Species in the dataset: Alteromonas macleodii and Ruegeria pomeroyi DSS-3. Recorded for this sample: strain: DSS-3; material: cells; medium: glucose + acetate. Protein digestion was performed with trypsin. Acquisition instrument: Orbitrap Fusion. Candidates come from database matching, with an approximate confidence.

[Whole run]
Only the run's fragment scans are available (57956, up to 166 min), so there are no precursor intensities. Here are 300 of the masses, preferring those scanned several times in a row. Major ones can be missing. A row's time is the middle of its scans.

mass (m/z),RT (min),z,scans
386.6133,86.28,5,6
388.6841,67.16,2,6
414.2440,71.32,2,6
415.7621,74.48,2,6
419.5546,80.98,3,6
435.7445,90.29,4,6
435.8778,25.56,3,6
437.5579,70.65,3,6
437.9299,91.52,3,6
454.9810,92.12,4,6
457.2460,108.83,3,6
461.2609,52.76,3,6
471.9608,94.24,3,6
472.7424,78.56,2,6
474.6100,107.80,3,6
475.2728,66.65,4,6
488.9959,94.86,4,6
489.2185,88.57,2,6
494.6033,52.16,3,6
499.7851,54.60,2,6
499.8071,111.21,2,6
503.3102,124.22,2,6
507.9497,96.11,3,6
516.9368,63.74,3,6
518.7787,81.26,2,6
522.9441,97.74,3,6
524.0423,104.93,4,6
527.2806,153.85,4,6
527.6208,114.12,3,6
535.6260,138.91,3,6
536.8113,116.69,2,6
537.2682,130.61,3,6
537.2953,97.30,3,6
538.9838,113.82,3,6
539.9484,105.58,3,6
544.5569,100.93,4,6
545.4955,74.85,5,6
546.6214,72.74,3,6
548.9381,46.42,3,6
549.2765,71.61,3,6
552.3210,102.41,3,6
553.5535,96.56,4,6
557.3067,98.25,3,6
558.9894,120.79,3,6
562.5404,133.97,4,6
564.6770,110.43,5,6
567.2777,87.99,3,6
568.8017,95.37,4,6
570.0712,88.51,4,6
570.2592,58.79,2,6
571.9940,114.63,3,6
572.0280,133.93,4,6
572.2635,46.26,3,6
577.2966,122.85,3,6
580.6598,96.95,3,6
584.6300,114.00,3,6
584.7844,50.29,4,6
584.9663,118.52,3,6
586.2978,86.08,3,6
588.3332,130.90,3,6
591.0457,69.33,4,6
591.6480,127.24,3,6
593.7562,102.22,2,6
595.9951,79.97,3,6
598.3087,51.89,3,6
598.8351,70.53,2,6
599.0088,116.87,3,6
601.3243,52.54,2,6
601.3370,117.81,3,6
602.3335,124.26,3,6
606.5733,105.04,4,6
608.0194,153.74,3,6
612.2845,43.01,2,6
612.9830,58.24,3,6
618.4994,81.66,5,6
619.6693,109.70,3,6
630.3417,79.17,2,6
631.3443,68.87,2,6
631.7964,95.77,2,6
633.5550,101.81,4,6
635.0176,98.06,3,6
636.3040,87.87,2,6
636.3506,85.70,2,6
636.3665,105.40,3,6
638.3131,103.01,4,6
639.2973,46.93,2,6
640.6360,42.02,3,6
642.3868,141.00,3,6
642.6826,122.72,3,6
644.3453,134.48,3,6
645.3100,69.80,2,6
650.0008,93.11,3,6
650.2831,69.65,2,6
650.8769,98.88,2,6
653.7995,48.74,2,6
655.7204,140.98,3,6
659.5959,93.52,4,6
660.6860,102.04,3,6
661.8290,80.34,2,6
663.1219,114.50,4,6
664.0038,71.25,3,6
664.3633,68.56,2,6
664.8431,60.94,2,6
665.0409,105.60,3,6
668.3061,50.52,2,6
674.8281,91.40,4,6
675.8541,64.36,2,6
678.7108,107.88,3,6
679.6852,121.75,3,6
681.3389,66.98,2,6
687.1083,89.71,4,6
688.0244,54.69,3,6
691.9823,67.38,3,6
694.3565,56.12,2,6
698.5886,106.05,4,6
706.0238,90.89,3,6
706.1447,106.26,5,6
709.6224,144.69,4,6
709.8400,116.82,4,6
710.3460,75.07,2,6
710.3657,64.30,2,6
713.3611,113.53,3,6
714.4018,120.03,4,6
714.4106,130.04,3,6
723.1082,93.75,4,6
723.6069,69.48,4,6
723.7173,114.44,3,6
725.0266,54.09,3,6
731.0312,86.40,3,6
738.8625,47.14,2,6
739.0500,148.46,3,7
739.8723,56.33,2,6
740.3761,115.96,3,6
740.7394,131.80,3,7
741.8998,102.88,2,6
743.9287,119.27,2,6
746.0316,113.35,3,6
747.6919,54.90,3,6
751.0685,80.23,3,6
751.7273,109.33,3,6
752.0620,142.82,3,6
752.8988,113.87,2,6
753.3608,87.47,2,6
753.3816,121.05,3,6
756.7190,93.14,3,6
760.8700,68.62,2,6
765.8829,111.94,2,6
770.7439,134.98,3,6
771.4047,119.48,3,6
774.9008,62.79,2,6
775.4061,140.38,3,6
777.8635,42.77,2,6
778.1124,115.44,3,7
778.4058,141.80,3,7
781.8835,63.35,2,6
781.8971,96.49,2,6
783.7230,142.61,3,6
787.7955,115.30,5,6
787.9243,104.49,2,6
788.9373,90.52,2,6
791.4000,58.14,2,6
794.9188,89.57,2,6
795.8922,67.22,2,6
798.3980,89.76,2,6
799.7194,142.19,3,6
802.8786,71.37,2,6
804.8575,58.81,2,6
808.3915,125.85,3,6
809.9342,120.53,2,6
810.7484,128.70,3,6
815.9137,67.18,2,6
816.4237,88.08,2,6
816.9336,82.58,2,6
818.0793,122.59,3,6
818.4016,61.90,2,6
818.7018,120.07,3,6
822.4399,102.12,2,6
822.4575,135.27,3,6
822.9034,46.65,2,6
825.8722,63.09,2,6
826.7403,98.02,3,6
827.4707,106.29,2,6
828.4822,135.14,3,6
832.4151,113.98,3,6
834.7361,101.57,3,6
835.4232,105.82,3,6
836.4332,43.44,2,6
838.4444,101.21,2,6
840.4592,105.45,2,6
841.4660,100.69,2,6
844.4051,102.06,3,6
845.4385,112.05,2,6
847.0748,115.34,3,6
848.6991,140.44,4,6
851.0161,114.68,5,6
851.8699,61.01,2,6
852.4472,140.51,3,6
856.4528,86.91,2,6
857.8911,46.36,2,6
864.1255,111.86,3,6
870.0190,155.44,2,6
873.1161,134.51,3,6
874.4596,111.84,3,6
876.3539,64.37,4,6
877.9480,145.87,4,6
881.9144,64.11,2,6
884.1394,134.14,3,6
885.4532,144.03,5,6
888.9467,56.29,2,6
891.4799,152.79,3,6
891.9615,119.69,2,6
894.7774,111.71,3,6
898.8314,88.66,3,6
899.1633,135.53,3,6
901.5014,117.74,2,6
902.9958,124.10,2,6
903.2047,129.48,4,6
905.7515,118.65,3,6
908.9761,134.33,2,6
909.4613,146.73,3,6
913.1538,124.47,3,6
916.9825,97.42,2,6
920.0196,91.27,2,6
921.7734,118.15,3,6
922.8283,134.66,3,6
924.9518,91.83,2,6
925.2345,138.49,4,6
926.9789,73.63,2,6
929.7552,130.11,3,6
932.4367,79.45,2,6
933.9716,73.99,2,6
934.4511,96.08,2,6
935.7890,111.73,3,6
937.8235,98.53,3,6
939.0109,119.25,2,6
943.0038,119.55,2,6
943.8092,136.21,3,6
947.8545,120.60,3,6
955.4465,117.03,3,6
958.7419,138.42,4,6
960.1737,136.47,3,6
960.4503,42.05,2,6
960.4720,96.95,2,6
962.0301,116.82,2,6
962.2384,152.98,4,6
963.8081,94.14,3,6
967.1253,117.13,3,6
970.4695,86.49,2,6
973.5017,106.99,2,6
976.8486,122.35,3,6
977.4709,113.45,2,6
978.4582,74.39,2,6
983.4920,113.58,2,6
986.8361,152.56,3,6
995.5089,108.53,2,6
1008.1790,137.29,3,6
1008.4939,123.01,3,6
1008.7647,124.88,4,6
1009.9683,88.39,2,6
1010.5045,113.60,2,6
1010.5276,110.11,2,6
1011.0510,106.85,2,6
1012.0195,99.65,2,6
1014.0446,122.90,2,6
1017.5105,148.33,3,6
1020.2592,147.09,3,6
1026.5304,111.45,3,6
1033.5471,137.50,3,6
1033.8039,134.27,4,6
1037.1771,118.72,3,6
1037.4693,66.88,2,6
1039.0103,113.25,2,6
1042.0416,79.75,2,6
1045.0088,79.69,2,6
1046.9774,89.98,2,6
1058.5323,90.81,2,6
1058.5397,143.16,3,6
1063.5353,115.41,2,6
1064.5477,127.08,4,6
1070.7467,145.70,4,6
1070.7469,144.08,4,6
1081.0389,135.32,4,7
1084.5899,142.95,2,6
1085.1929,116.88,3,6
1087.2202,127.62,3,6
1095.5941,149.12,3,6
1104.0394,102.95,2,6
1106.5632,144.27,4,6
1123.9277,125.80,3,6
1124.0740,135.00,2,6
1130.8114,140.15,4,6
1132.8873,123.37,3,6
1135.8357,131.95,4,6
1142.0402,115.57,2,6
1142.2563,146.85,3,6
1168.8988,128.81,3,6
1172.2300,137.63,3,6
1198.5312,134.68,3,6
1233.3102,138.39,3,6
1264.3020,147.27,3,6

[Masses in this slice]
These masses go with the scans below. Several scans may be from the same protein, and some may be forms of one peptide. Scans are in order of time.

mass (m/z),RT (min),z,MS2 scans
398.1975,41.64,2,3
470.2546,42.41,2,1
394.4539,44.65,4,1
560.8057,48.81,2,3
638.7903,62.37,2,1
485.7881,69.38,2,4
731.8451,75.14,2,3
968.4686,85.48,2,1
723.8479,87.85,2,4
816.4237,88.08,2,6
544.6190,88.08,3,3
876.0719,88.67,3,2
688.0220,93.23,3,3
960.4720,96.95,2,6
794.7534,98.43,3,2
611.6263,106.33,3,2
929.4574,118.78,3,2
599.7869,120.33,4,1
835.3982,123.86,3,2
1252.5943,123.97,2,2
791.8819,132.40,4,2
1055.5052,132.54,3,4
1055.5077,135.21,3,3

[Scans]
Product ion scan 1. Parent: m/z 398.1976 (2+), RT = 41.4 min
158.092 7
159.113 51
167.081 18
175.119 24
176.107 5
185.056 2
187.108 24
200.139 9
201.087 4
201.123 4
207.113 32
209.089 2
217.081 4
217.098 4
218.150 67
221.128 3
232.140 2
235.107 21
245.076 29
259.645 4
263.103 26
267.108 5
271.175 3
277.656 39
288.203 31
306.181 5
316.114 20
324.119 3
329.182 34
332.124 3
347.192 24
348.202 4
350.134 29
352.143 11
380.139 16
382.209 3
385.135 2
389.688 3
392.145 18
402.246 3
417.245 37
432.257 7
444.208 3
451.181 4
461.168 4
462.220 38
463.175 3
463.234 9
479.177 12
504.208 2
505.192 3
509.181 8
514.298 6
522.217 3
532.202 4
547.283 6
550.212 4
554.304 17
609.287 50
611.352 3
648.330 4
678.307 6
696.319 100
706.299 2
Candidate: VSFDEAK (secure)
Source protein: Large ribosomal subunit protein uL1 (rplA, Q5LMQ0)
Fragment ions: {"a(2)": 159.11, "b(2)": 187.11, "y(2)-H2O": 200.14, "internal-EA": 201.09, "y(2)-NH3": 201.12, "internal-SF-CO": 207.11, "internal-DE-CO": 217.08, "internal-SF-H2O": 217.10, "y(2)": 218.15, "internal-SF": 235.11, "internal-DE": 245.08, "internal-FD": 263.10, "a(3)": 306.18, "internal-DEA": 316.11, "y(3)-H2O": 329.18, "internal-SFD-H2O": 332.12, "y(3)": 347.19, "internal-SFD": 350.13, "prec-NH3^2+": 389.69, "internal-FDE": 392.15, "y(4)-H2O": 444.21, "y(4)": 462.22, "internal-SFDE": 479.18, "y(5)": 609.29, "y(6)-H2O": 678.31, "y(6)": 696.32}

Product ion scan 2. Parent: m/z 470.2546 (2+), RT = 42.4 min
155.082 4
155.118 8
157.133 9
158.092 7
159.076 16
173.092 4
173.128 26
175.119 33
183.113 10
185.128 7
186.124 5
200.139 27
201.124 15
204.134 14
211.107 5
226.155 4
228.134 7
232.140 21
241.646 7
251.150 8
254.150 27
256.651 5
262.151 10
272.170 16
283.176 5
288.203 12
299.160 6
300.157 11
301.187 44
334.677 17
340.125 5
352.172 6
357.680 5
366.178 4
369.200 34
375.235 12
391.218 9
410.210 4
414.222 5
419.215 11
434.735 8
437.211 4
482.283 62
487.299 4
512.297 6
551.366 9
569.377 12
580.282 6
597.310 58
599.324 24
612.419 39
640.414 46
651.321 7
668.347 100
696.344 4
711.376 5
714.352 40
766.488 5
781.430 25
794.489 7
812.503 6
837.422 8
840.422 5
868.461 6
Candidate: ASLADLHGR (secure)
Source protein: Uncharacterized protein (SPO2522, Q5LQG8)
Fragment ions: {"internal-LA-CO": 157.13, "y(1)-NH3": 158.09, "b(2)": 159.08, "internal-SL-CO": 173.13, "y(1)": 175.12, "internal-SL-H2O": 183.11, "internal-LA": 185.13, "internal-SL": 201.12, "y(2)": 232.14, "y(4)^2+": 241.65, "internal-LH": 251.15, "b(3)-H2O": 254.15, "y(5)^2+": 299.16, "internal-LAD": 300.16, "y(6)^2+": 334.68, "y(3)-NH3": 352.17, "internal-DLH": 366.18, "y(3)": 369.20, "y(7)^2+": 391.22, "y(8)^2+": 434.74, "internal-ADLH": 437.21, "y(4)": 482.28, "y(5)-NH3": 580.28, "y(5)": 597.31, "y(6)-NH3": 651.32, "y(6)": 668.35, "y(7)": 781.43, "y(8)": 868.46}
Probable co-eluting peptide: RVLISAPGK, charge 2, m/z 470.80; its peaks: y(2) 204.13, y(3) 301.19, b(5) 569.38, b(6) 640.41, b(8) 794.49

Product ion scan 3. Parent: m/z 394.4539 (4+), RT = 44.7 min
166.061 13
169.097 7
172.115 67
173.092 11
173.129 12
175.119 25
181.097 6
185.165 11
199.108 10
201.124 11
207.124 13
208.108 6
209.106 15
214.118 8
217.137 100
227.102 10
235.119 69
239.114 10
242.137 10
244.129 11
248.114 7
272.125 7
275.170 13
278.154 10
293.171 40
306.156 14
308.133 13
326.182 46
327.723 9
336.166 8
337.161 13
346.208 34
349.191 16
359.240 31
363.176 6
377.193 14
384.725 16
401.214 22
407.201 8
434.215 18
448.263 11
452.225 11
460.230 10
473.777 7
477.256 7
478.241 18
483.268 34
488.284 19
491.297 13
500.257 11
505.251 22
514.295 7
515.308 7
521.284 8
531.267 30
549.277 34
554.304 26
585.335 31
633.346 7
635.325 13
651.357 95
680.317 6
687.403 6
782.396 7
Candidate: VTTEQRDSLAAPMR (uncertain)
Source protein: FAD-dependent oxidoreductase (KBY27_16525, A0A9Q3WP89), if the peptide is right
Fragment ions: {"a(2)": 173.13, "y(1)": 175.12, "b(2)": 201.12, "y(2)": 306.16, "b(6)-H2O^2+": 349.19, "y(9)-NH3^2+": 500.26, "b(12)^2+": 635.33}

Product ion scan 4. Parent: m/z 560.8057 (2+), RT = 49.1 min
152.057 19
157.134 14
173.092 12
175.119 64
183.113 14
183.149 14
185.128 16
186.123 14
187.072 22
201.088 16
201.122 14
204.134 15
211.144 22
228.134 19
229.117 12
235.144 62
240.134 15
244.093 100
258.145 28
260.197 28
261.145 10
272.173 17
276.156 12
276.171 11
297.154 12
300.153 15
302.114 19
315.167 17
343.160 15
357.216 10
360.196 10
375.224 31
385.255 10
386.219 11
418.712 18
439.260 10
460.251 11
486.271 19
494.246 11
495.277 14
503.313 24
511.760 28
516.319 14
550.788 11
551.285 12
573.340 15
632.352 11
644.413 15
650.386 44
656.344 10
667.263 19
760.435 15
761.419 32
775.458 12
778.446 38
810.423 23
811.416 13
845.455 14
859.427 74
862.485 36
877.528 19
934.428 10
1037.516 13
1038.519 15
Candidate: GGEVQFKVEK (secure)
Source protein: Large ribosomal subunit protein uL1 (rplA, Q5LMQ0)
Fragment ions: {"b(3)": 244.09, "y(2)-H2O": 258.15, "y(2)": 276.16, "a(4)": 315.17, "b(4)": 343.16, "y(3)-H2O": 357.22, "y(3)": 375.22, "y(7)^2+": 439.26, "y(4)": 503.31, "y(5)": 650.39, "y(6)-H2O": 760.44, "y(6)-NH3": 761.42, "y(6)": 778.45, "b(8)": 845.46}

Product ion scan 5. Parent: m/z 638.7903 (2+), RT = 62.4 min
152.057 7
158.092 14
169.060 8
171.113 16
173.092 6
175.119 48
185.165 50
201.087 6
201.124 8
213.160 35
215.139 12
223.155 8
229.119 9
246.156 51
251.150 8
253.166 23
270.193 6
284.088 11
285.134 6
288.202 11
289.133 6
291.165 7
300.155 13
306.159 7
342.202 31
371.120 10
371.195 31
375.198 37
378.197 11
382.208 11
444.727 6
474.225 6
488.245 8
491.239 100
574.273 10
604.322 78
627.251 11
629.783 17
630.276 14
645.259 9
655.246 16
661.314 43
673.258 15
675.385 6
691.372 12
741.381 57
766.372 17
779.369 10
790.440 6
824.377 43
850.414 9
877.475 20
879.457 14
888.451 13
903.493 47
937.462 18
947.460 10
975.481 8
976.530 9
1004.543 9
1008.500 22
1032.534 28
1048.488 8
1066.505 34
Candidate: EGDSFHIGQMR (secure)
Source protein: Metallo-beta-lactamase family protein (SPO1030, Q5LUM3)
Fragment ions: {"y(1)-NH3": 158.09, "b(2)-H2O": 169.06, "y(1)": 175.12, "b(3)-H2O": 284.09, "y(2)-NH3": 289.13, "y(2)": 306.16, "b(4)-H2O": 371.12, "y(6)^2+": 371.20, "y(7)^2+": 444.73, "y(8)^2+": 488.25, "y(4)": 491.24, "y(10)^2+": 574.27, "y(5)": 604.32, "prec-H2O^2+": 629.78, "prec-NH3^2+": 630.28, "a(6)": 645.26, "b(6)-H2O": 655.25, "b(6)": 673.26, "y(6)": 741.38, "y(7)": 888.45, "y(8)": 975.48}

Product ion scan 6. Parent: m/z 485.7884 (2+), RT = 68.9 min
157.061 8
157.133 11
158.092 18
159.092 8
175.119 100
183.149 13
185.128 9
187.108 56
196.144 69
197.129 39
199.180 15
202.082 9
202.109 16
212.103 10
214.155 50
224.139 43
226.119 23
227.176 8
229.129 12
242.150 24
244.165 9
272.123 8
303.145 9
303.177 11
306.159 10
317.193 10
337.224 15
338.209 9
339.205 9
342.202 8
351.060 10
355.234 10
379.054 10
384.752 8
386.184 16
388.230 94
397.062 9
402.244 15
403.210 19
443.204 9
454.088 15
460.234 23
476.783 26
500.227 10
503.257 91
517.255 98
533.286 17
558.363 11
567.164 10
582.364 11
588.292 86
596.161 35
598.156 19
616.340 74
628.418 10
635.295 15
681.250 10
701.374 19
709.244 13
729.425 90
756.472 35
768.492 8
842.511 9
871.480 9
Candidate: QLLLDAAAR (secure)
Source protein: Transcriptional regulator, TetR family (SPO3388, Q5LN24)
Fragment ions: {"y(1)-NH3": 158.09, "y(1)": 175.12, "internal-LL-CO": 199.18, "a(2)": 214.16, "b(2)-H2O": 224.14, "internal-LL": 227.18, "y(2)-NH3": 229.13, "b(2)": 242.15, "y(3)": 317.19, "b(3)-H2O": 337.22, "b(3)-NH3": 338.21, "internal-LLD": 342.20, "b(3)": 355.23, "y(4)": 388.23, "prec-H2O^2+": 476.78, "y(5)": 503.26, "y(6)": 616.34, "y(7)": 729.43, "y(8)": 842.51}

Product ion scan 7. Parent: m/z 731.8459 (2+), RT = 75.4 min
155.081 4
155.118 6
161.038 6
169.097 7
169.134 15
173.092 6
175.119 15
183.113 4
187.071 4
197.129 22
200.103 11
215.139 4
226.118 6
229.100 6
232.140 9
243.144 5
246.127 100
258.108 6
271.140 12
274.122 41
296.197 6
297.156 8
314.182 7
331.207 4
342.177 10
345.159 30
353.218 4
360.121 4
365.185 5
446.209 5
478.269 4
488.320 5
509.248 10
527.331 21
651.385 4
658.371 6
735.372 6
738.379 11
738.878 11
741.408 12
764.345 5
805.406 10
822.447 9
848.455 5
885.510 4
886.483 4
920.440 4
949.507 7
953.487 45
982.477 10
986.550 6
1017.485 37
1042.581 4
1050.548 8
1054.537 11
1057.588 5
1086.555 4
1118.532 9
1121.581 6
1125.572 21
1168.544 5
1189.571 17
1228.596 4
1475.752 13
Candidate: C[+57.0215]IATPDM[+15.9949]MPVVGR (probable); else C[+57.0215]IATPDMM[+15.9949]PVVGR (outside chance)
Source protein: Large ribosomal subunit protein uL1 (rplA, Q5LMQ0)
Fragment ions for the first candidate: {"internal-AT-H2O": 155.08, "internal-PV-CO": 169.13, "internal-AT": 173.09, "y(1)": 175.12, "internal-PV": 197.13, "internal-MP": 229.10, "y(2)": 232.14, "a(2)": 246.13, "b(2)": 274.12, "internal-PVV": 296.20, "y(3)-NH3": 314.18, "y(3)": 331.21, "b(3)": 345.16, "internal-PVVG": 353.22, "internal-PDM[+15.9949]": 360.12, "b(4)": 446.21, "y(9)^2+": 509.25, "y(5)": 527.33, "y(6)": 658.37, "y(7)-CH4SO": 741.41, "y(7)": 805.41, "y(8)": 920.44, "y(9)-CH4SO": 953.49, "y(9)": 1017.49, "y(10)-CH4SO": 1054.54, "y(10)": 1118.53, "y(11)-CH4SO": 1125.57, "y(11)": 1189.57}

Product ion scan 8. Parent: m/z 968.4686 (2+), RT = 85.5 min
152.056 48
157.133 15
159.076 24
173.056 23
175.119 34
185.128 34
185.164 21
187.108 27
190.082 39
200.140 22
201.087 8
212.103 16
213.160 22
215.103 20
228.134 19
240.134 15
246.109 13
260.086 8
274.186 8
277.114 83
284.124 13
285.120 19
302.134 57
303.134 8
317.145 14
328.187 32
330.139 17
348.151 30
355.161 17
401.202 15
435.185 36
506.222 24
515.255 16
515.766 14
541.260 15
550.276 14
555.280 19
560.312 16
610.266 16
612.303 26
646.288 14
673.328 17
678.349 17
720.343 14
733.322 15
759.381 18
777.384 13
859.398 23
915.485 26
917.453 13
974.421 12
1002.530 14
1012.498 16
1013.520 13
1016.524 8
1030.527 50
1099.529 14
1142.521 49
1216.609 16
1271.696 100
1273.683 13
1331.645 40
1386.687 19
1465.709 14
Candidate: IALSSTM[+15.9949]GPGVSVDVASASGN (uncertain); else IAISSTM[+15.9949]GPGVSVDVASASGN (uncertain)
Source protein: Large ribosomal subunit protein uL1 (rplA, Q5LMQ0)
Fragment ions for the first candidate: {"a(2)": 157.13, "y(2)-NH3": 173.06, "b(2)": 185.13, "y(2)": 190.08, "internal-GPG": 212.10, "internal-SAS": 246.11, "y(3)-NH3": 260.09, "y(3)": 277.11, "internal-SVD-H2O": 284.12, "internal-SVD": 302.13, "internal-ASAS": 317.15, "y(4)-H2O": 330.14, "y(4)": 348.15, "internal-VSVD": 401.20, "y(5)": 435.19, "y(6)": 506.22, "internal-PGVSVD": 555.28, "b(8)-H2O": 759.38, "b(8)": 777.38, "a(11)": 1002.53, "b(11)-H2O": 1012.50, "b(11)": 1030.53, "b(12)-H2O": 1099.53, "y(13)-NH3": 1142.52, "b(13)": 1216.61, "b(14)": 1331.65}

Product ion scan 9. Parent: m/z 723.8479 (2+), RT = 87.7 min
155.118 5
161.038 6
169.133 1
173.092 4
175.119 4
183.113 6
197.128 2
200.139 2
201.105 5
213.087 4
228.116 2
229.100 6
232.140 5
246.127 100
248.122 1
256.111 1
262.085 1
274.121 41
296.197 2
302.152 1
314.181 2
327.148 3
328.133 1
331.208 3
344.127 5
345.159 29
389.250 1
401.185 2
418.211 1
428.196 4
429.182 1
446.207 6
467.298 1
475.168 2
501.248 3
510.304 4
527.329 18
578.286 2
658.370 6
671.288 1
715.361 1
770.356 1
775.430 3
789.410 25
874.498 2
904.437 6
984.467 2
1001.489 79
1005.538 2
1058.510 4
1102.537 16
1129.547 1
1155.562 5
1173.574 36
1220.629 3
Relative to scan 7, this peptide measures about 16.00 Da lighter. Shared peaks include scan 7's b(2), b(3), b(4), y(1), y(2), y(3), y(5) and y(6). Moved by the same mass, divided by the ion's charge: that scan's y(7) to 789.41, y(8) to 904.44, y(9) to 1001.49, y(9)^2+ to 501.25, y(10) to 1102.54.
Candidate: C[+57.0215]IATPDMMPVVGR (secure)
Source protein: Large ribosomal subunit protein uL1 (rplA, Q5LMQ0)
Fragment ions: {"internal-PV-CO": 169.13, "internal-AT": 173.09, "y(1)": 175.12, "internal-PV": 197.13, "internal-MP-CO": 201.11, "internal-PD": 213.09, "internal-MP": 229.10, "y(2)": 232.14, "a(2)": 246.13, "b(2)-H2O": 256.11, "b(2)": 274.12, "internal-PVV": 296.20, "y(3)-NH3": 314.18, "b(3)-H2O": 327.15, "y(3)": 331.21, "internal-PDM": 344.13, "b(3)": 345.16, "a(4)": 418.21, "b(4)-H2O": 428.20, "b(4)": 446.21, "internal-PDMM": 475.17, "y(9)^2+": 501.25, "y(5)-NH3": 510.30, "y(5)": 527.33, "y(11)-H2O^2+": 578.29, "y(6)": 658.37, "internal-PDMMPV": 671.29, "y(7)": 789.41, "y(8)": 904.44, "y(9)-NH3": 984.47, "y(9)": 1001.49, "y(10)": 1102.54, "y(11)-H2O": 1155.56, "y(11)": 1173.57}
Probable co-eluting peptide: QVSQMVTVADLTR, charge 2, m/z 724.38; its peaks: y(3) 389.25, y(7) 775.43, y(8) 874.50, y(9) 1005.54, y(11) 1220.63

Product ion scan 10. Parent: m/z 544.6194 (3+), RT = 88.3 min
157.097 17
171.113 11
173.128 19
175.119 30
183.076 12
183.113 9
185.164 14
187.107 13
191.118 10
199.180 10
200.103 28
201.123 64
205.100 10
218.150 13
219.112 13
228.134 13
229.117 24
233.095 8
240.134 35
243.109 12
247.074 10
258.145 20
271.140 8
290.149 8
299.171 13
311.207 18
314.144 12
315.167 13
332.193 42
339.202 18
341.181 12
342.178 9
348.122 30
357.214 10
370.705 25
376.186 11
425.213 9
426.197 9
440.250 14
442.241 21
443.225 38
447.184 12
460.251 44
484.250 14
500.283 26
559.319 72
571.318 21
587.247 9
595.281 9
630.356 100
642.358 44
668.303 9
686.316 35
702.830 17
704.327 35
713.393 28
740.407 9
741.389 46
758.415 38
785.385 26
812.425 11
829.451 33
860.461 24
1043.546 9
Candidate: VGTVTMDVAQAVQNAK (secure)
Source protein: Large ribosomal subunit protein uL1 (rplA, Q5LMQ0)
Fragment ions: {"b(2)": 157.10, "internal-VA": 171.11, "internal-AQ": 200.10, "y(2)-NH3": 201.12, "internal-TM-CO": 205.10, "y(2)": 218.15, "internal-VQ": 228.13, "internal-TM": 233.10, "b(3)-H2O": 240.13, "internal-QN": 243.11, "internal-MD": 247.07, "b(3)": 258.15, "internal-AQA": 271.14, "internal-VAQ": 299.17, "internal-QNA": 314.14, "y(3)-NH3": 315.17, "y(3)": 332.19, "b(4)-H2O": 339.20, "internal-VQN": 342.18, "internal-TMD": 348.12, "b(4)": 357.21, "b(5)-H2O": 440.25, "y(4)-H2O": 442.24, "y(4)-NH3": 443.23, "y(4)": 460.25, "y(5)": 559.32, "y(6)": 630.36, "b(7)-H2O": 686.32, "b(7)": 704.33, "y(7)-NH3": 741.39, "y(7)": 758.42, "b(8)-H2O": 785.39, "y(8)-NH3": 812.43, "y(8)": 829.45, "y(10)": 1043.55}

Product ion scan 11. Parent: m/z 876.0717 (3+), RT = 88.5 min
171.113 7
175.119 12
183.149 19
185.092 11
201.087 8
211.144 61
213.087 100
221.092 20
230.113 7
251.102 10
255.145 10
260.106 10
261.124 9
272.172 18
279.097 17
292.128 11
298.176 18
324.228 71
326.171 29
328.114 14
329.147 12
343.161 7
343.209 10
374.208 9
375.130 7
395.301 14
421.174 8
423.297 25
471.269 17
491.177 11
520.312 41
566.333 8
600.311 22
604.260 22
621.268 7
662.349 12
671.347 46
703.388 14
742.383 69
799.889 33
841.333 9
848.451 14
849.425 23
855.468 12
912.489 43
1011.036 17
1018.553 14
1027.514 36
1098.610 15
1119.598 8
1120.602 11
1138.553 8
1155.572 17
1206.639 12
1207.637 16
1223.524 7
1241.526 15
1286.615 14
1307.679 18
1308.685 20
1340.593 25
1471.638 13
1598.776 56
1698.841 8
Candidate: YGAEAPDHPMTAVMQDGLAAEQAPR (secure)
Source protein: Uncharacterized protein (SPO2522, Q5LQG8)
Fragment ions: {"y(1)": 175.12, "b(2)": 221.09, "y(2)-NH3": 255.15, "y(2)": 272.17, "b(3)": 292.13, "internal-AEQ": 329.15, "y(3)": 343.21, "internal-MQD": 375.13, "b(4)": 421.17, "y(4)": 471.27, "y(5)": 600.31, "b(12)^2+": 621.27, "y(6)": 671.35, "y(7)": 742.38, "y(8)": 855.47, "y(9)": 912.49, "y(10)": 1027.51, "y(11)-NH3": 1138.55, "y(11)": 1155.57, "b(12)-H2O": 1223.52, "b(12)": 1241.53, "y(12)": 1286.62, "b(13)": 1340.59, "b(14)": 1471.64}
Probable co-eluting peptide: YDPDIPLIVPEC[+57.0215]NPQAVHGYAKK, charge 3, m/z 875.45; its peaks: b(2) 279.10, b(4) 491.18, y(5) 566.33, b(5) 604.26, y(6) 703.39, y(10) 1098.61, y(14) 1598.78

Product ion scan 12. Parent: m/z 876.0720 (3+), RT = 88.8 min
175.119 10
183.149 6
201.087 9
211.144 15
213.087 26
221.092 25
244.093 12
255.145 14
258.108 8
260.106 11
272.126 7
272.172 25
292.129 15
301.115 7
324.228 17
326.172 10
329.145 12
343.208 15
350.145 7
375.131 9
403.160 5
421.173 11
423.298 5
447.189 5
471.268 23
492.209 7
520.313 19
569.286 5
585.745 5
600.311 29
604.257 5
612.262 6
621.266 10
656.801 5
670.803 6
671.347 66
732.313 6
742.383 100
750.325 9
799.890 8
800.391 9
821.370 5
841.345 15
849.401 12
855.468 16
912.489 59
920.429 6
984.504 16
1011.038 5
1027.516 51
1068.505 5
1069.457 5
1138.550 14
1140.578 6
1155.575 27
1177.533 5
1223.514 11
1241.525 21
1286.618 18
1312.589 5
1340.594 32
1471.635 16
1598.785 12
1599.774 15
Same precursor as scan 11 and at about the same time. Recurring here: scan 11's y(5), y(6), y(7), y(8), y(9), y(10), y(11) and y(12).
Candidate: YGAEAPDHPMTAVMQDGLAAEQAPR (secure)
Source protein: Uncharacterized protein (SPO2522, Q5LQG8)
Fragment ions: {"y(1)": 175.12, "internal-AE": 201.09, "internal-PD": 213.09, "b(2)": 221.09, "internal-QD": 244.09, "y(2)-NH3": 255.15, "internal-EQ": 258.11, "internal-MQ": 260.11, "internal-AEA": 272.13, "y(2)": 272.17, "b(3)": 292.13, "internal-QDG": 301.12, "internal-AEQ": 329.15, "y(3)": 343.21, "internal-PDH": 350.15, "internal-MQD": 375.13, "b(4)-H2O": 403.16, "b(4)": 421.17, "y(4)": 471.27, "b(5)": 492.21, "y(11)-H2O^2+": 569.29, "b(11)^2+": 585.75, "y(5)": 600.31, "b(12)-H2O^2+": 612.26, "b(12)^2+": 621.27, "b(13)^2+": 670.80, "y(6)": 671.35, "y(7)": 742.38, "b(8)": 841.35, "y(8)": 855.47, "y(9)": 912.49, "y(10)": 1027.52, "y(11)-NH3": 1138.55, "y(11)": 1155.58, "b(12)-H2O": 1223.51, "b(12)": 1241.53, "y(12)": 1286.62, "b(13)": 1340.59, "b(14)": 1471.64}

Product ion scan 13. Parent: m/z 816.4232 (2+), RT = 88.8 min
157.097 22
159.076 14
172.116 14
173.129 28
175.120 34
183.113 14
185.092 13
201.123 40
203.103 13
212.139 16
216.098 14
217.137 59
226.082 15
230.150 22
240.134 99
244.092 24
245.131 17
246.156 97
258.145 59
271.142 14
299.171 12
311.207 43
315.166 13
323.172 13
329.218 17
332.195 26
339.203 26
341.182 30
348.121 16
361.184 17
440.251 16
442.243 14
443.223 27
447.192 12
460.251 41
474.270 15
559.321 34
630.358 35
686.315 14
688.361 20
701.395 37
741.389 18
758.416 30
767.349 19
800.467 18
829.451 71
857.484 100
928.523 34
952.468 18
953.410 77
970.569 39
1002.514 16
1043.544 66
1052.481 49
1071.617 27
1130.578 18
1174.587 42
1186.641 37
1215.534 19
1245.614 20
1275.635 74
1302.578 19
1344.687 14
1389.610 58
The same neutral mass as scan 10, at another charge and at about the same time. Recurring here: that scan's b(3), y(3), y(4), y(5), y(6), y(7), y(8) and y(10).
Candidate: VGTVTMDVAQAVQNAK (secure)
Source protein: Large ribosomal subunit protein uL1 (rplA, Q5LMQ0)
Fragment ions: {"b(2)": 157.10, "internal-GT": 159.08, "y(2)-NH3": 201.12, "a(3)": 230.15, "b(3)-H2O": 240.13, "b(3)": 258.15, "internal-AQA": 271.14, "internal-VAQ": 299.17, "y(3)-NH3": 315.17, "y(3)": 332.20, "b(4)-H2O": 339.20, "internal-TMD": 348.12, "b(5)-H2O": 440.25, "y(4)-H2O": 442.24, "y(4)-NH3": 443.22, "internal-VTMD": 447.19, "y(4)": 460.25, "y(5)": 559.32, "y(6)": 630.36, "b(7)-H2O": 686.32, "y(7)-NH3": 741.39, "y(7)": 758.42, "y(8)": 829.45, "y(9)": 928.52, "y(10)": 1043.54, "y(11)": 1174.59, "y(12)": 1275.64}
Probable co-eluting peptide: TTNEDTLGVNIIDAR, charge 2, m/z 816.42; its peaks: y(1) 175.12, b(2) 203.10, y(2) 246.16, y(3) 361.18, y(4) 474.27, y(6) 701.40, y(7) 800.47, y(8) 857.48, y(9) 970.57, y(10) 1071.62, y(11) 1186.64

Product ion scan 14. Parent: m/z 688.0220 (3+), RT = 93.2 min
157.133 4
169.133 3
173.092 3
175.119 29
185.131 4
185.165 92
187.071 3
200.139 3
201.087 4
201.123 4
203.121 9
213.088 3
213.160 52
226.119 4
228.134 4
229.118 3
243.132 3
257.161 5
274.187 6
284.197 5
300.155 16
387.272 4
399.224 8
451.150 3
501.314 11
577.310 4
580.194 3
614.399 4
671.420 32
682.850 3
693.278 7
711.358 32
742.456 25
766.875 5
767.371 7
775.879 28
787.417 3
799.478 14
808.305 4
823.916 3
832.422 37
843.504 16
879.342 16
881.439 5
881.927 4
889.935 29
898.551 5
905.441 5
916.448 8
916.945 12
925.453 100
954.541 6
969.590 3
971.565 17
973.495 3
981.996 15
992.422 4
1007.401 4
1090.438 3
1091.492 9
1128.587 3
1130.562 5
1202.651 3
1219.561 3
Candidate: not identified

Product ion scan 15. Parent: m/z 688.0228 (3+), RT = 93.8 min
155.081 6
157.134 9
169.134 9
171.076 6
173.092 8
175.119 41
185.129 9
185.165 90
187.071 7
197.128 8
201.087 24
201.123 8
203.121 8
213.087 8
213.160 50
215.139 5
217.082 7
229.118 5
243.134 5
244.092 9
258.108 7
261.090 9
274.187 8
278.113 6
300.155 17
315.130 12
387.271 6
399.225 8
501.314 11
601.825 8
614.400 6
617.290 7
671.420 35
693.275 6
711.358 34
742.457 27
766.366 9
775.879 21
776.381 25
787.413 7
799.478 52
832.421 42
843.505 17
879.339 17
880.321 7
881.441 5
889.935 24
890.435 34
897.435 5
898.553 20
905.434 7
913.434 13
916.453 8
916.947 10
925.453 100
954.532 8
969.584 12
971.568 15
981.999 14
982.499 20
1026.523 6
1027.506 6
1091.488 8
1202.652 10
Candidate: MGIAVSTVDMSDLAAVAAAIR (outside chance)
Fragment ions: {"y(1)": 175.12, "y(5)": 501.31, "y(7)": 671.42, "y(8)": 742.46, "y(16)-NH3^2+": 787.41}

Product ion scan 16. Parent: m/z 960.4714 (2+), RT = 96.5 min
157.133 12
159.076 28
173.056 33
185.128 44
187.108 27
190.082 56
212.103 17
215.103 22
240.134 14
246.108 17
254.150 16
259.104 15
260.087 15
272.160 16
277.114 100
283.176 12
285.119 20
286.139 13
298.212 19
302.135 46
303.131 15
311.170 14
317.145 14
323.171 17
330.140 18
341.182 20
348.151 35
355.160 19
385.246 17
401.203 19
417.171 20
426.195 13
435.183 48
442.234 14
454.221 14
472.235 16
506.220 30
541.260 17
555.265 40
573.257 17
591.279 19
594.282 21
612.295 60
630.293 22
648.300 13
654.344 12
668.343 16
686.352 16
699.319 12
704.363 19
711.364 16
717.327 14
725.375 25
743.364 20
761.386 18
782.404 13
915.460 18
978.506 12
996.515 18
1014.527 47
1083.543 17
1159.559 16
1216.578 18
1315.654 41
Candidate: IALSSTMGPGVSVDVASASGN (uncertain); else IAISSTMGPGVSVDVASASGN (uncertain)
Source protein: Large ribosomal subunit protein uL1 (rplA, Q5LMQ0)
Fragment ions for the first candidate: {"a(2)": 157.13, "internal-AS": 159.08, "y(2)-NH3": 173.06, "b(2)": 185.13, "internal-VS": 187.11, "y(2)": 190.08, "internal-GPG": 212.10, "internal-VD": 215.10, "internal-SAS": 246.11, "internal-PGV": 254.15, "y(3)-H2O": 259.10, "y(3)-NH3": 260.09, "internal-ALS": 272.16, "y(3)": 277.11, "internal-DVA": 286.14, "b(3)": 298.21, "internal-SVD": 302.14, "internal-SASG": 303.13, "internal-GPGV": 311.17, "internal-ASAS": 317.15, "y(4)-H2O": 330.14, "internal-PGVS": 341.18, "y(4)": 348.15, "b(4)": 385.25, "internal-VSVD": 401.20, "y(5)-H2O": 417.17, "y(5)": 435.18, "y(6)": 506.22, "b(7)-H2O": 686.35, "b(7)": 704.36, "b(8)": 761.39, "b(10)": 915.46, "b(11)-H2O": 996.52, "b(11)": 1014.53, "b(12)-H2O": 1083.54, "y(13)": 1159.56, "y(14)": 1216.58, "b(14)": 1315.65}

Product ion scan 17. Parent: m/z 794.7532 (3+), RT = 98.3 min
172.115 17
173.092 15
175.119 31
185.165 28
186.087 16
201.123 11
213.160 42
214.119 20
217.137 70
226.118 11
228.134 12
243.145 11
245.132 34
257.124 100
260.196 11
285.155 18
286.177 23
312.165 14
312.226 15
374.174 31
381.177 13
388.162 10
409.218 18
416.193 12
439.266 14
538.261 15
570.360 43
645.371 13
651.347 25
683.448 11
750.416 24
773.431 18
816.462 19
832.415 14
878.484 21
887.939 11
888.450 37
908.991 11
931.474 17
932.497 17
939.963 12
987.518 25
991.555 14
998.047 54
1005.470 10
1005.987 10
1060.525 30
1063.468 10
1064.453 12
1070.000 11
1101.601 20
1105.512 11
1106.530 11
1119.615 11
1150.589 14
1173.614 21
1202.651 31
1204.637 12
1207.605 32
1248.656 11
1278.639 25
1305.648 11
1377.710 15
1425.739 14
Candidate: AGQMPPADEQGNVYLKLPVNKL (uncertain)
Source protein: Metallo-beta-lactamase family protein (SPO1030, Q5LUM3), if the peptide is right
Fragment ions: {"b(3)": 257.12, "y(2)": 260.20, "b(4)": 388.16, "y(5)": 570.36, "y(6)": 683.45, "y(18)^2+": 998.05, "b(11)-H2O": 1064.45}

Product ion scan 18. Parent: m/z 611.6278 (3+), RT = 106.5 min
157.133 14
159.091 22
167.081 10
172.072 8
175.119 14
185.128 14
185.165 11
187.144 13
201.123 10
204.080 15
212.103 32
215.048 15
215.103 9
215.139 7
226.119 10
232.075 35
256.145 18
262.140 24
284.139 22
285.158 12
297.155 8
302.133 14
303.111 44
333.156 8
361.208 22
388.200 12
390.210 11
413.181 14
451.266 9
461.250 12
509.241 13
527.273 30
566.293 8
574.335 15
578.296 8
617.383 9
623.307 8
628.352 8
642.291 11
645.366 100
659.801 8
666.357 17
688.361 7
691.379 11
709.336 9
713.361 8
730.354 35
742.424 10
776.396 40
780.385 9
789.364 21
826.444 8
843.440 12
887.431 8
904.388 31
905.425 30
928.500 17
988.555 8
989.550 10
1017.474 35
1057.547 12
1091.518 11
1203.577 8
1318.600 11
Candidate: AC[+57.0215]AIVDSVLDFDHASGR (probable)
Source protein: Metallo-beta-lactamase family protein (SPO1030, Q5LUM3)
Fragment ions: {"y(1)": 175.12, "a(2)": 204.08, "b(2)": 232.08, "internal-VDS": 302.13, "b(3)": 303.11, "y(4)": 390.21, "y(9)^2+": 509.24, "y(5)": 527.27, "y(6)": 642.29, "y(12)^2+": 659.80, "y(13)^2+": 709.34, "y(7)": 789.36, "y(8)": 904.39, "y(9)": 1017.47, "y(11)": 1203.58, "y(12)": 1318.60}
Probable co-eluting peptide: KGQFLAPWEMGNIVDK, charge 3, m/z 611.65; its peaks: y(2) 262.14, y(3) 361.21, b(4) 461.25, b(5) 574.34, b(7) 742.42, y(7) 776.40, b(8) 928.50, b(9) 1057.55, y(9) 1091.52

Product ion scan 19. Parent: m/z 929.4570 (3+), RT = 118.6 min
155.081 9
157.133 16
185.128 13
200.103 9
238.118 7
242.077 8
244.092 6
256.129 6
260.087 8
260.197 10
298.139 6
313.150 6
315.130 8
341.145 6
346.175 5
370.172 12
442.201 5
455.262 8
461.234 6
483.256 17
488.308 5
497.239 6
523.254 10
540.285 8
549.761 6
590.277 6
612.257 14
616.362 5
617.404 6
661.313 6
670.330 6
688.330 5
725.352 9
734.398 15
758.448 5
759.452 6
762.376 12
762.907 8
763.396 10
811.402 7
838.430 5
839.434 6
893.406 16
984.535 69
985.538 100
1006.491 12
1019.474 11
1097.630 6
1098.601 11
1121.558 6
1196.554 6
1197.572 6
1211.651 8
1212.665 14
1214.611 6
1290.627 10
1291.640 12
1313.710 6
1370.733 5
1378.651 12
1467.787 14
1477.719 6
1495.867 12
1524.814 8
Candidate: GPKAEEAQAAGADIVGAEDLMETIQSGK (probable)
Source protein: Large ribosomal subunit protein uL1 (rplA, Q5LMQ0)
Fragment ions: {"b(2)": 155.08, "b(6)-NH3^2+": 298.14, "a(5)": 455.26, "b(5)": 483.26, "b(11)-NH3^2+": 497.24, "y(12)^2+": 661.31, "b(8)": 811.40, "y(10)": 1121.56, "b(13)": 1196.55, "y(13)": 1378.65, "y(14)": 1477.72}

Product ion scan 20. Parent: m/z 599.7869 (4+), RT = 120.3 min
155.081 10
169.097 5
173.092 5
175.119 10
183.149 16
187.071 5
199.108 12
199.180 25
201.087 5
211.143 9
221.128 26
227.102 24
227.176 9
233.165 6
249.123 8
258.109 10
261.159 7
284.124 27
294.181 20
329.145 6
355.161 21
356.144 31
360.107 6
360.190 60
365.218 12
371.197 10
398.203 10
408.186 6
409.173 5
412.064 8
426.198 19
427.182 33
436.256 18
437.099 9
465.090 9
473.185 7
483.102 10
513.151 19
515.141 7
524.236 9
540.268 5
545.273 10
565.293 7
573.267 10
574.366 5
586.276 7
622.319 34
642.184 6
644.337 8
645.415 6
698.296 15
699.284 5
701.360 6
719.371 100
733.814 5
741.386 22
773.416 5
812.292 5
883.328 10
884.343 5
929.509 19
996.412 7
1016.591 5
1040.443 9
Candidate: unknown

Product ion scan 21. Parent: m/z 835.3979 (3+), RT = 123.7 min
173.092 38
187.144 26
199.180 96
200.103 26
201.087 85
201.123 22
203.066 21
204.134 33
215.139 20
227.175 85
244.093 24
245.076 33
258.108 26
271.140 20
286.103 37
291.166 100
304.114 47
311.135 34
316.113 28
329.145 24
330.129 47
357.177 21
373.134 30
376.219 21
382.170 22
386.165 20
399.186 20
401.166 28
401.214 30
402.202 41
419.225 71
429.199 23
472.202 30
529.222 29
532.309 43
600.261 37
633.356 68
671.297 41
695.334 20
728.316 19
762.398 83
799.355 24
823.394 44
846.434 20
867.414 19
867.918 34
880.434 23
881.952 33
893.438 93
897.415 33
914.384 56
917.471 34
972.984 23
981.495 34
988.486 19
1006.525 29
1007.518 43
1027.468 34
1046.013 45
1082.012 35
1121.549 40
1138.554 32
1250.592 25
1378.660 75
Relative to scan 19, this peptide measures about 282.18 Da lighter. The peaks in common include scan 19's y(10) and y(13). Shifted by that mass: that scan's b(8) to 529.22 (b(5) here), b(13) to 914.38 (b(10) here).
Candidate: AEEAQAAGADIVGAEDLMETIQSGK (secure)
Source protein: Large ribosomal subunit protein uL1 (rplA, Q5LMQ0)
Fragment ions: {"a(2)": 173.09, "internal-TI-CO": 187.14, "internal-AQ": 200.10, "b(2)": 201.09, "y(2)": 204.13, "internal-TI": 215.14, "internal-GAD": 244.09, "internal-ED": 245.08, "internal-GAE": 258.11, "internal-AQA": 271.14, "y(3)": 291.17, "internal-EAQ-H2O": 311.14, "internal-AED": 316.11, "internal-EAQ": 329.15, "b(3)": 330.13, "internal-GADI": 357.18, "internal-GAED": 373.13, "b(4)": 401.17, "y(4)-H2O": 401.21, "y(4)-NH3": 402.20, "y(4)": 419.23, "internal-AEDL": 429.20, "b(5)": 529.22, "y(5)": 532.31, "b(6)": 600.26, "y(6)": 633.36, "b(7)": 671.30, "b(8)": 728.32, "y(7)": 762.40, "b(9)": 799.36, "y(8)": 893.44, "b(10)": 914.38, "y(20)^2+": 988.49, "y(9)": 1006.53, "b(11)": 1027.47, "y(10)": 1121.55, "y(11)": 1250.59, "y(13)": 1378.66}

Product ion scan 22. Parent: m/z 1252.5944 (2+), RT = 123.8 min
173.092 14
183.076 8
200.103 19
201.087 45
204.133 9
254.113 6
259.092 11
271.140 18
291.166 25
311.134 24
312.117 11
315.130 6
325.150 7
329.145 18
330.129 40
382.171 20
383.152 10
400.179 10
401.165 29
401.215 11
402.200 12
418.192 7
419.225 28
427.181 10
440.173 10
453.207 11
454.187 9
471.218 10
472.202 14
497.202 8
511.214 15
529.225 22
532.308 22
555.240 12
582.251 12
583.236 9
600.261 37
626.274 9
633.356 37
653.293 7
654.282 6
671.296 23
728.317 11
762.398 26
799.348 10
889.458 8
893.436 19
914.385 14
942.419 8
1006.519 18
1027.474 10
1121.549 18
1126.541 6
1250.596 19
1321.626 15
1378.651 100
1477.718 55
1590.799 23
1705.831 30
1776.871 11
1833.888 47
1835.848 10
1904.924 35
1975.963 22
Same neutral mass as scan 21, at another charge and at about the same time. Recurring here: that scan's y(5), y(6), y(7), y(8), y(9), y(10), y(11) and y(13).
Candidate: AEEAQAAGADIVGAEDLMETIQSGK (secure)
Source protein: Large ribosomal subunit protein uL1 (rplA, Q5LMQ0)
Fragment ions: {"a(2)": 173.09, "b(2)-H2O": 183.08, "internal-AQ": 200.10, "b(2)": 201.09, "y(2)": 204.13, "internal-EE": 259.09, "internal-AQA": 271.14, "y(3)": 291.17, "internal-EAQ-H2O": 311.13, "b(3)-H2O": 312.12, "internal-AGAD": 315.13, "internal-EAQ": 329.15, "b(3)": 330.13, "b(4)-H2O": 383.15, "b(4)": 401.17, "y(4)-H2O": 401.22, "y(4)-NH3": 402.20, "y(4)": 419.23, "b(5)-H2O": 511.21, "b(5)": 529.23, "y(5)": 532.31, "b(6)-H2O": 582.25, "b(6)-NH3": 583.24, "b(6)": 600.26, "y(6)": 633.36, "b(7)-H2O": 653.29, "b(7)": 671.30, "b(8)": 728.32, "y(7)": 762.40, "y(8)": 893.44, "b(10)": 914.39, "y(9)": 1006.52, "b(11)": 1027.47, "y(10)": 1121.55, "b(12)": 1126.54, "y(11)": 1250.60, "y(12)": 1321.63, "y(13)": 1378.65, "y(14)": 1477.72, "y(15)": 1590.80, "y(16)": 1705.83, "y(17)": 1776.87, "y(18)": 1833.89, "y(19)": 1904.92, "y(20)": 1975.96}

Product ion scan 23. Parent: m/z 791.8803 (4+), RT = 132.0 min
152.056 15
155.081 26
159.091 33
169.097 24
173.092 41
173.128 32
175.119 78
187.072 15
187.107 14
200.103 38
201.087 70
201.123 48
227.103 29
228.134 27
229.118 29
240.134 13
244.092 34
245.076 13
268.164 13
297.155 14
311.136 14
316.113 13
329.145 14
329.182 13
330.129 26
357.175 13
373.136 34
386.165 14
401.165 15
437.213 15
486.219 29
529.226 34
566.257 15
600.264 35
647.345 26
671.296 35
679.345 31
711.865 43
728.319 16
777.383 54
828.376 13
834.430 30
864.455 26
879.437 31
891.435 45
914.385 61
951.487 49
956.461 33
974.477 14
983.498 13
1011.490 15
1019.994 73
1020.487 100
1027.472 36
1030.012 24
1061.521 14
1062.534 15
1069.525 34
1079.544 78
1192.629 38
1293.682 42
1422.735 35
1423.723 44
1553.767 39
Compared with scan 22, this peptide measures about 660.32 Da heavier. The peaks in common include that scan's b(3), b(4), b(5), b(6), b(7), b(8), b(10) and b(11). Shifted by that mass: scan 22's y(2) to 864.46 (y(7) here), y(3) to 951.49 (y(8) here), y(4) to 1079.54 (y(9) here), y(5) to 1192.63 (y(10) here), y(6) to 1293.68 (y(11) here).
Candidate: AEEAQAAGADIVGAEDLMETIQSGKIEFDR (secure)
Source protein: Large ribosomal subunit protein uL1 (rplA, Q5LMQ0)
Fragment ions: {"a(2)": 173.09, "y(1)": 175.12, "internal-AD": 187.07, "internal-AQ": 200.10, "b(2)": 201.09, "internal-DI-CO": 201.12, "internal-VGA": 228.13, "internal-DI": 229.12, "internal-GAD": 244.09, "internal-ED": 245.08, "internal-EAQ-H2O": 311.14, "internal-AED": 316.11, "internal-EAQ": 329.15, "internal-IQS": 329.18, "b(3)": 330.13, "internal-GADI": 357.18, "internal-GAED": 373.14, "b(4)": 401.17, "y(3)": 437.21, "b(5)": 529.23, "y(4)": 566.26, "b(6)": 600.26, "y(11)^2+": 647.35, "b(7)": 671.30, "y(5)": 679.35, "y(12)^2+": 711.87, "b(8)": 728.32, "y(13)^2+": 777.38, "y(7)": 864.46, "y(25)^3+": 879.44, "y(15)^2+": 891.44, "b(10)": 914.39, "y(8)": 951.49, "y(18)-NH3^2+": 1011.49, "y(18)^2+": 1019.99, "y(18)^2+ M+1": 1020.49, "b(11)": 1027.47, "y(9)-H2O": 1061.52, "y(9)-NH3": 1062.53, "y(19)^2+": 1069.53, "y(9)": 1079.54, "y(10)": 1192.63, "y(11)": 1293.68, "y(12)": 1422.74, "y(13)": 1553.77}

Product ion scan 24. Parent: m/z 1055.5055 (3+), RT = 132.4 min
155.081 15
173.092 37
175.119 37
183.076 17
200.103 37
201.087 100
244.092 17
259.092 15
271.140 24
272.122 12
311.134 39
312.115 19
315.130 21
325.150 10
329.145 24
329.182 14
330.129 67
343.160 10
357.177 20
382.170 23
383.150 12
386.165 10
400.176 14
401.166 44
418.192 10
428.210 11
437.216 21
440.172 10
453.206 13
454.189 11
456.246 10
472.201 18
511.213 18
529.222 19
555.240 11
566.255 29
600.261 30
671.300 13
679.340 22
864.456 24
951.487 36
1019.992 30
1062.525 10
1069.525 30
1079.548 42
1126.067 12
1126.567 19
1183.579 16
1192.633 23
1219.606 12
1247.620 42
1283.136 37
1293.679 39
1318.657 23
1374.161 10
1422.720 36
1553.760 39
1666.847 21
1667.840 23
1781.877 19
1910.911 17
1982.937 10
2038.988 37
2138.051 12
The same neutral mass as scan 23, at another charge and at about the same time. The peaks in common include that scan's y(8), y(9), y(10), y(11), y(12), y(13), y(18)^2+ and y(19)^2+.
Candidate: AEEAQAAGADIVGAEDLMETIQSGKIEFDR (secure)
Source protein: Large ribosomal subunit protein uL1 (rplA, Q5LMQ0)
Fragment ions: {"a(2)": 173.09, "y(1)": 175.12, "b(2)-H2O": 183.08, "internal-AQ": 200.10, "b(2)": 201.09, "internal-GAD": 244.09, "internal-EE": 259.09, "internal-AQA": 271.14, "internal-EAQ-H2O": 311.13, "b(3)-H2O": 312.12, "internal-AGAD": 315.13, "internal-EAQ": 329.15, "internal-IQS": 329.18, "b(3)": 330.13, "internal-GADI": 357.18, "b(4)": 401.17, "y(3)": 437.22, "b(5)-H2O": 511.21, "b(5)": 529.22, "y(4)": 566.26, "b(6)": 600.26, "b(7)": 671.30, "y(5)": 679.34, "y(7)": 864.46, "y(8)": 951.49, "y(18)^2+": 1019.99, "y(9)-NH3": 1062.53, "y(19)^2+": 1069.53, "y(9)": 1079.55, "y(20)^2+": 1126.07, "y(20)^2+ M+1": 1126.57, "y(10)": 1192.63, "y(23)^2+": 1247.62, "y(24)^2+": 1283.14, "y(11)": 1293.68, "y(25)^2+": 1318.66, "y(26)-NH3^2+": 1374.16, "y(12)": 1422.72, "y(13)": 1553.76, "y(14)": 1666.85, "y(14) M+1": 1667.84, "y(15)": 1781.88, "y(16)": 1910.91, "y(18)": 2038.99, "y(19)": 2138.05}

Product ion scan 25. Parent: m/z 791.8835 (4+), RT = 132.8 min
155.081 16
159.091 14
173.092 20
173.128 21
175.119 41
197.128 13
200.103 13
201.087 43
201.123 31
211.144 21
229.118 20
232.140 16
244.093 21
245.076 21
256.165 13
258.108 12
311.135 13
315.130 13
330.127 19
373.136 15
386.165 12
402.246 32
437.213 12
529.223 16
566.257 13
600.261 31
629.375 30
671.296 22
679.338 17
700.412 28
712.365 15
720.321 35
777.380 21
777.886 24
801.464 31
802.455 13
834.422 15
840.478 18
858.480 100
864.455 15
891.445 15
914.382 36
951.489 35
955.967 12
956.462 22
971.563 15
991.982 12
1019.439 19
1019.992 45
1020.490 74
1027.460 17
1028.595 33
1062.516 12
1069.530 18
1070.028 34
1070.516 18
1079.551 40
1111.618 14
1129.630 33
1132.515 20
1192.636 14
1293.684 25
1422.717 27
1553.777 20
Same neutral mass as scan 24, at another charge and at about the same time. Recurring here: scan 24's y(8), y(9), y(10), y(11), y(12), y(13), y(18)^2+ and y(19)^2+.
Candidate: AEEAQAAGADIVGAEDLMETIQSGKIEFDR (secure)
Source protein: Large ribosomal subunit protein uL1 (rplA, Q5LMQ0)
Fragment ions: {"a(2)": 173.09, "y(1)": 175.12, "internal-AAG": 200.10, "b(2)": 201.09, "internal-GAD": 244.09, "internal-GAE": 258.11, "internal-AGAD": 315.13, "b(3)": 330.13, "internal-GAED": 373.14, "y(3)": 437.21, "b(5)": 529.22, "y(4)": 566.26, "b(6)": 600.26, "b(7)": 671.30, "y(5)": 679.34, "y(13)^2+": 777.38, "y(13)^2+ M+1": 777.89, "y(7)": 864.46, "y(15)^2+": 891.45, "b(10)": 914.38, "y(8)": 951.49, "y(16)^2+": 955.97, "y(16)^2+ M+1": 956.46, "y(18)^2+": 1019.99, "y(18)^2+ M+1": 1020.49, "b(11)": 1027.46, "y(9)-NH3": 1062.52, "y(19)^2+": 1069.53, "y(19)^2+ M+1": 1070.03, "y(9)": 1079.55, "y(10)": 1192.64, "y(11)": 1293.68, "y(12)": 1422.72, "y(13)": 1553.78}

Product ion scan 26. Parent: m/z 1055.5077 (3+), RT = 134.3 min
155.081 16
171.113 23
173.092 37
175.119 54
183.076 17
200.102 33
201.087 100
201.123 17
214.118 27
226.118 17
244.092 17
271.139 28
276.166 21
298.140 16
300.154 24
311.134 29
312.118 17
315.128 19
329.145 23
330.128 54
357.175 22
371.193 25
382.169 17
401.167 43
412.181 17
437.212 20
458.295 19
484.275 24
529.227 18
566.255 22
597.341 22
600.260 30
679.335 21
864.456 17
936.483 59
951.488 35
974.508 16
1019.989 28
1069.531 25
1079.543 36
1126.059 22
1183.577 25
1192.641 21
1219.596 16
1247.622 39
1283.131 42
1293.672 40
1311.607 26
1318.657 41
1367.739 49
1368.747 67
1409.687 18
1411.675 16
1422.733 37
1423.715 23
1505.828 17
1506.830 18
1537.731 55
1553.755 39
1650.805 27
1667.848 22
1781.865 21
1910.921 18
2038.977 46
Same neutral mass as scan 25, in a different charge state. The peaks in common include scan 25's y(8), y(9), y(10), y(11), y(12), y(13), y(18)^2+ and y(19)^2+.
Candidate: AEEAQAAGADIVGAEDLMETIQSGKIEFDR (secure)
Source protein: Large ribosomal subunit protein uL1 (rplA, Q5LMQ0)
Fragment ions: {"a(2)": 173.09, "y(1)": 175.12, "b(2)-H2O": 183.08, "internal-AQ": 200.10, "b(2)": 201.09, "internal-GAD": 244.09, "internal-AQA": 271.14, "internal-ADI": 300.15, "internal-EAQ-H2O": 311.13, "b(3)-H2O": 312.12, "internal-AGAD": 315.13, "internal-EAQ": 329.15, "b(3)": 330.13, "internal-GADI": 357.18, "b(4)": 401.17, "y(3)": 437.21, "b(5)": 529.23, "y(4)": 566.26, "b(6)": 600.26, "y(5)": 679.34, "y(7)": 864.46, "y(8)": 951.49, "y(18)^2+": 1019.99, "y(19)^2+": 1069.53, "y(9)": 1079.54, "y(20)^2+": 1126.06, "b(13)": 1183.58, "y(10)": 1192.64, "y(23)^2+": 1247.62, "y(24)^2+": 1283.13, "y(11)": 1293.67, "y(25)^2+": 1318.66, "y(27)-NH3^2+": 1409.69, "y(12)": 1422.73, "y(13)": 1553.76, "y(15)": 1781.87, "y(16)": 1910.92, "y(18)": 2038.98}

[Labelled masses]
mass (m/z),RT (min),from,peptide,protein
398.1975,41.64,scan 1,VSFDEAK,rplA
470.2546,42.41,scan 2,ASLADLHGR,Uncharacterized protein (Q5LQG8)
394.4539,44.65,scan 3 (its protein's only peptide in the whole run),VTTEQRDSLAAPMR (only a guess),"FAD-dependent oxidoreductase (A0A9Q3WP89), if the peptide is right (rests on one peptide)"
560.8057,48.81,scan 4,GGEVQFKVEK,rplA
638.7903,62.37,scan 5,EGDSFHIGQMR,Metallo-beta-lactamase family protein (Q5LUM3)
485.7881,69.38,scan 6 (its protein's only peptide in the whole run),QLLLDAAAR,"Transcriptional regulator, TetR family (Q5LN24) (rests on one peptide)"
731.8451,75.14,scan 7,C[+57.0215]IATPDM[+15.9949]MPVVGR (site uncertain),rplA
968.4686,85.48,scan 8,IALSSTM[+15.9949]GPGVSVDVASASGN (I or L uncertain),rplA
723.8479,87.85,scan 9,C[+57.0215]IATPDMMPVVGR,rplA
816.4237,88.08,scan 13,VGTVTMDVAQAVQNAK,rplA
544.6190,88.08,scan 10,VGTVTMDVAQAVQNAK,rplA
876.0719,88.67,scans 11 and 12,YGAEAPDHPMTAVMQDGLAAEQAPR,Uncharacterized protein (Q5LQG8)
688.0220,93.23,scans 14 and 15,MGIAVSTVDMSDLAAVAAAIR (only a guess),-
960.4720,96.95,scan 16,IALSSTMGPGVSVDVASASGN (I or L uncertain),rplA
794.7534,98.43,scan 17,AGQMPPADEQGNVYLKLPVNKL (uncertain),"Metallo-beta-lactamase family protein (Q5LUM3), if the peptide is right"
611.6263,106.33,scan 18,AC[+57.0215]AIVDSVLDFDHASGR,Metallo-beta-lactamase family protein (Q5LUM3)
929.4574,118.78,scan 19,GPKAEEAQAAGADIVGAEDLMETIQSGK,rplA
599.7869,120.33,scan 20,unknown,-
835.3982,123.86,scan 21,AEEAQAAGADIVGAEDLMETIQSGK,rplA
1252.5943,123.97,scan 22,AEEAQAAGADIVGAEDLMETIQSGK,rplA
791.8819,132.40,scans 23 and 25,AEEAQAAGADIVGAEDLMETIQSGKIEFDR,rplA
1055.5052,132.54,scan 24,AEEAQAAGADIVGAEDLMETIQSGKIEFDR,rplA
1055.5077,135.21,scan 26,AEEAQAAGADIVGAEDLMETIQSGKIEFDR,rplA

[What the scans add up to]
- Scans 1, 4, 7, 8, 9, 10, 13, 16, 19, 21, 22, 23, 24, 25 and 26: 8 peptides of Large ribosomal subunit protein uL1 (rplA, Q5LMQ0). These scans cover residues 81-126, 142-167, 178-184 and 212-232 of its 232 residues.
- Scans 2, 11 and 12: 2 peptides of Uncharacterized protein (SPO2522, Q5LQG8). These scans cover residues 47-80 of its 91 residues.
- Scans 5 and 18: 2 peptides of Metallo-beta-lactamase family protein (SPO1030, Q5LUM3). These scans cover residues 45-61 and 144-154 of its 305 residues. Scan 17 may belong here too.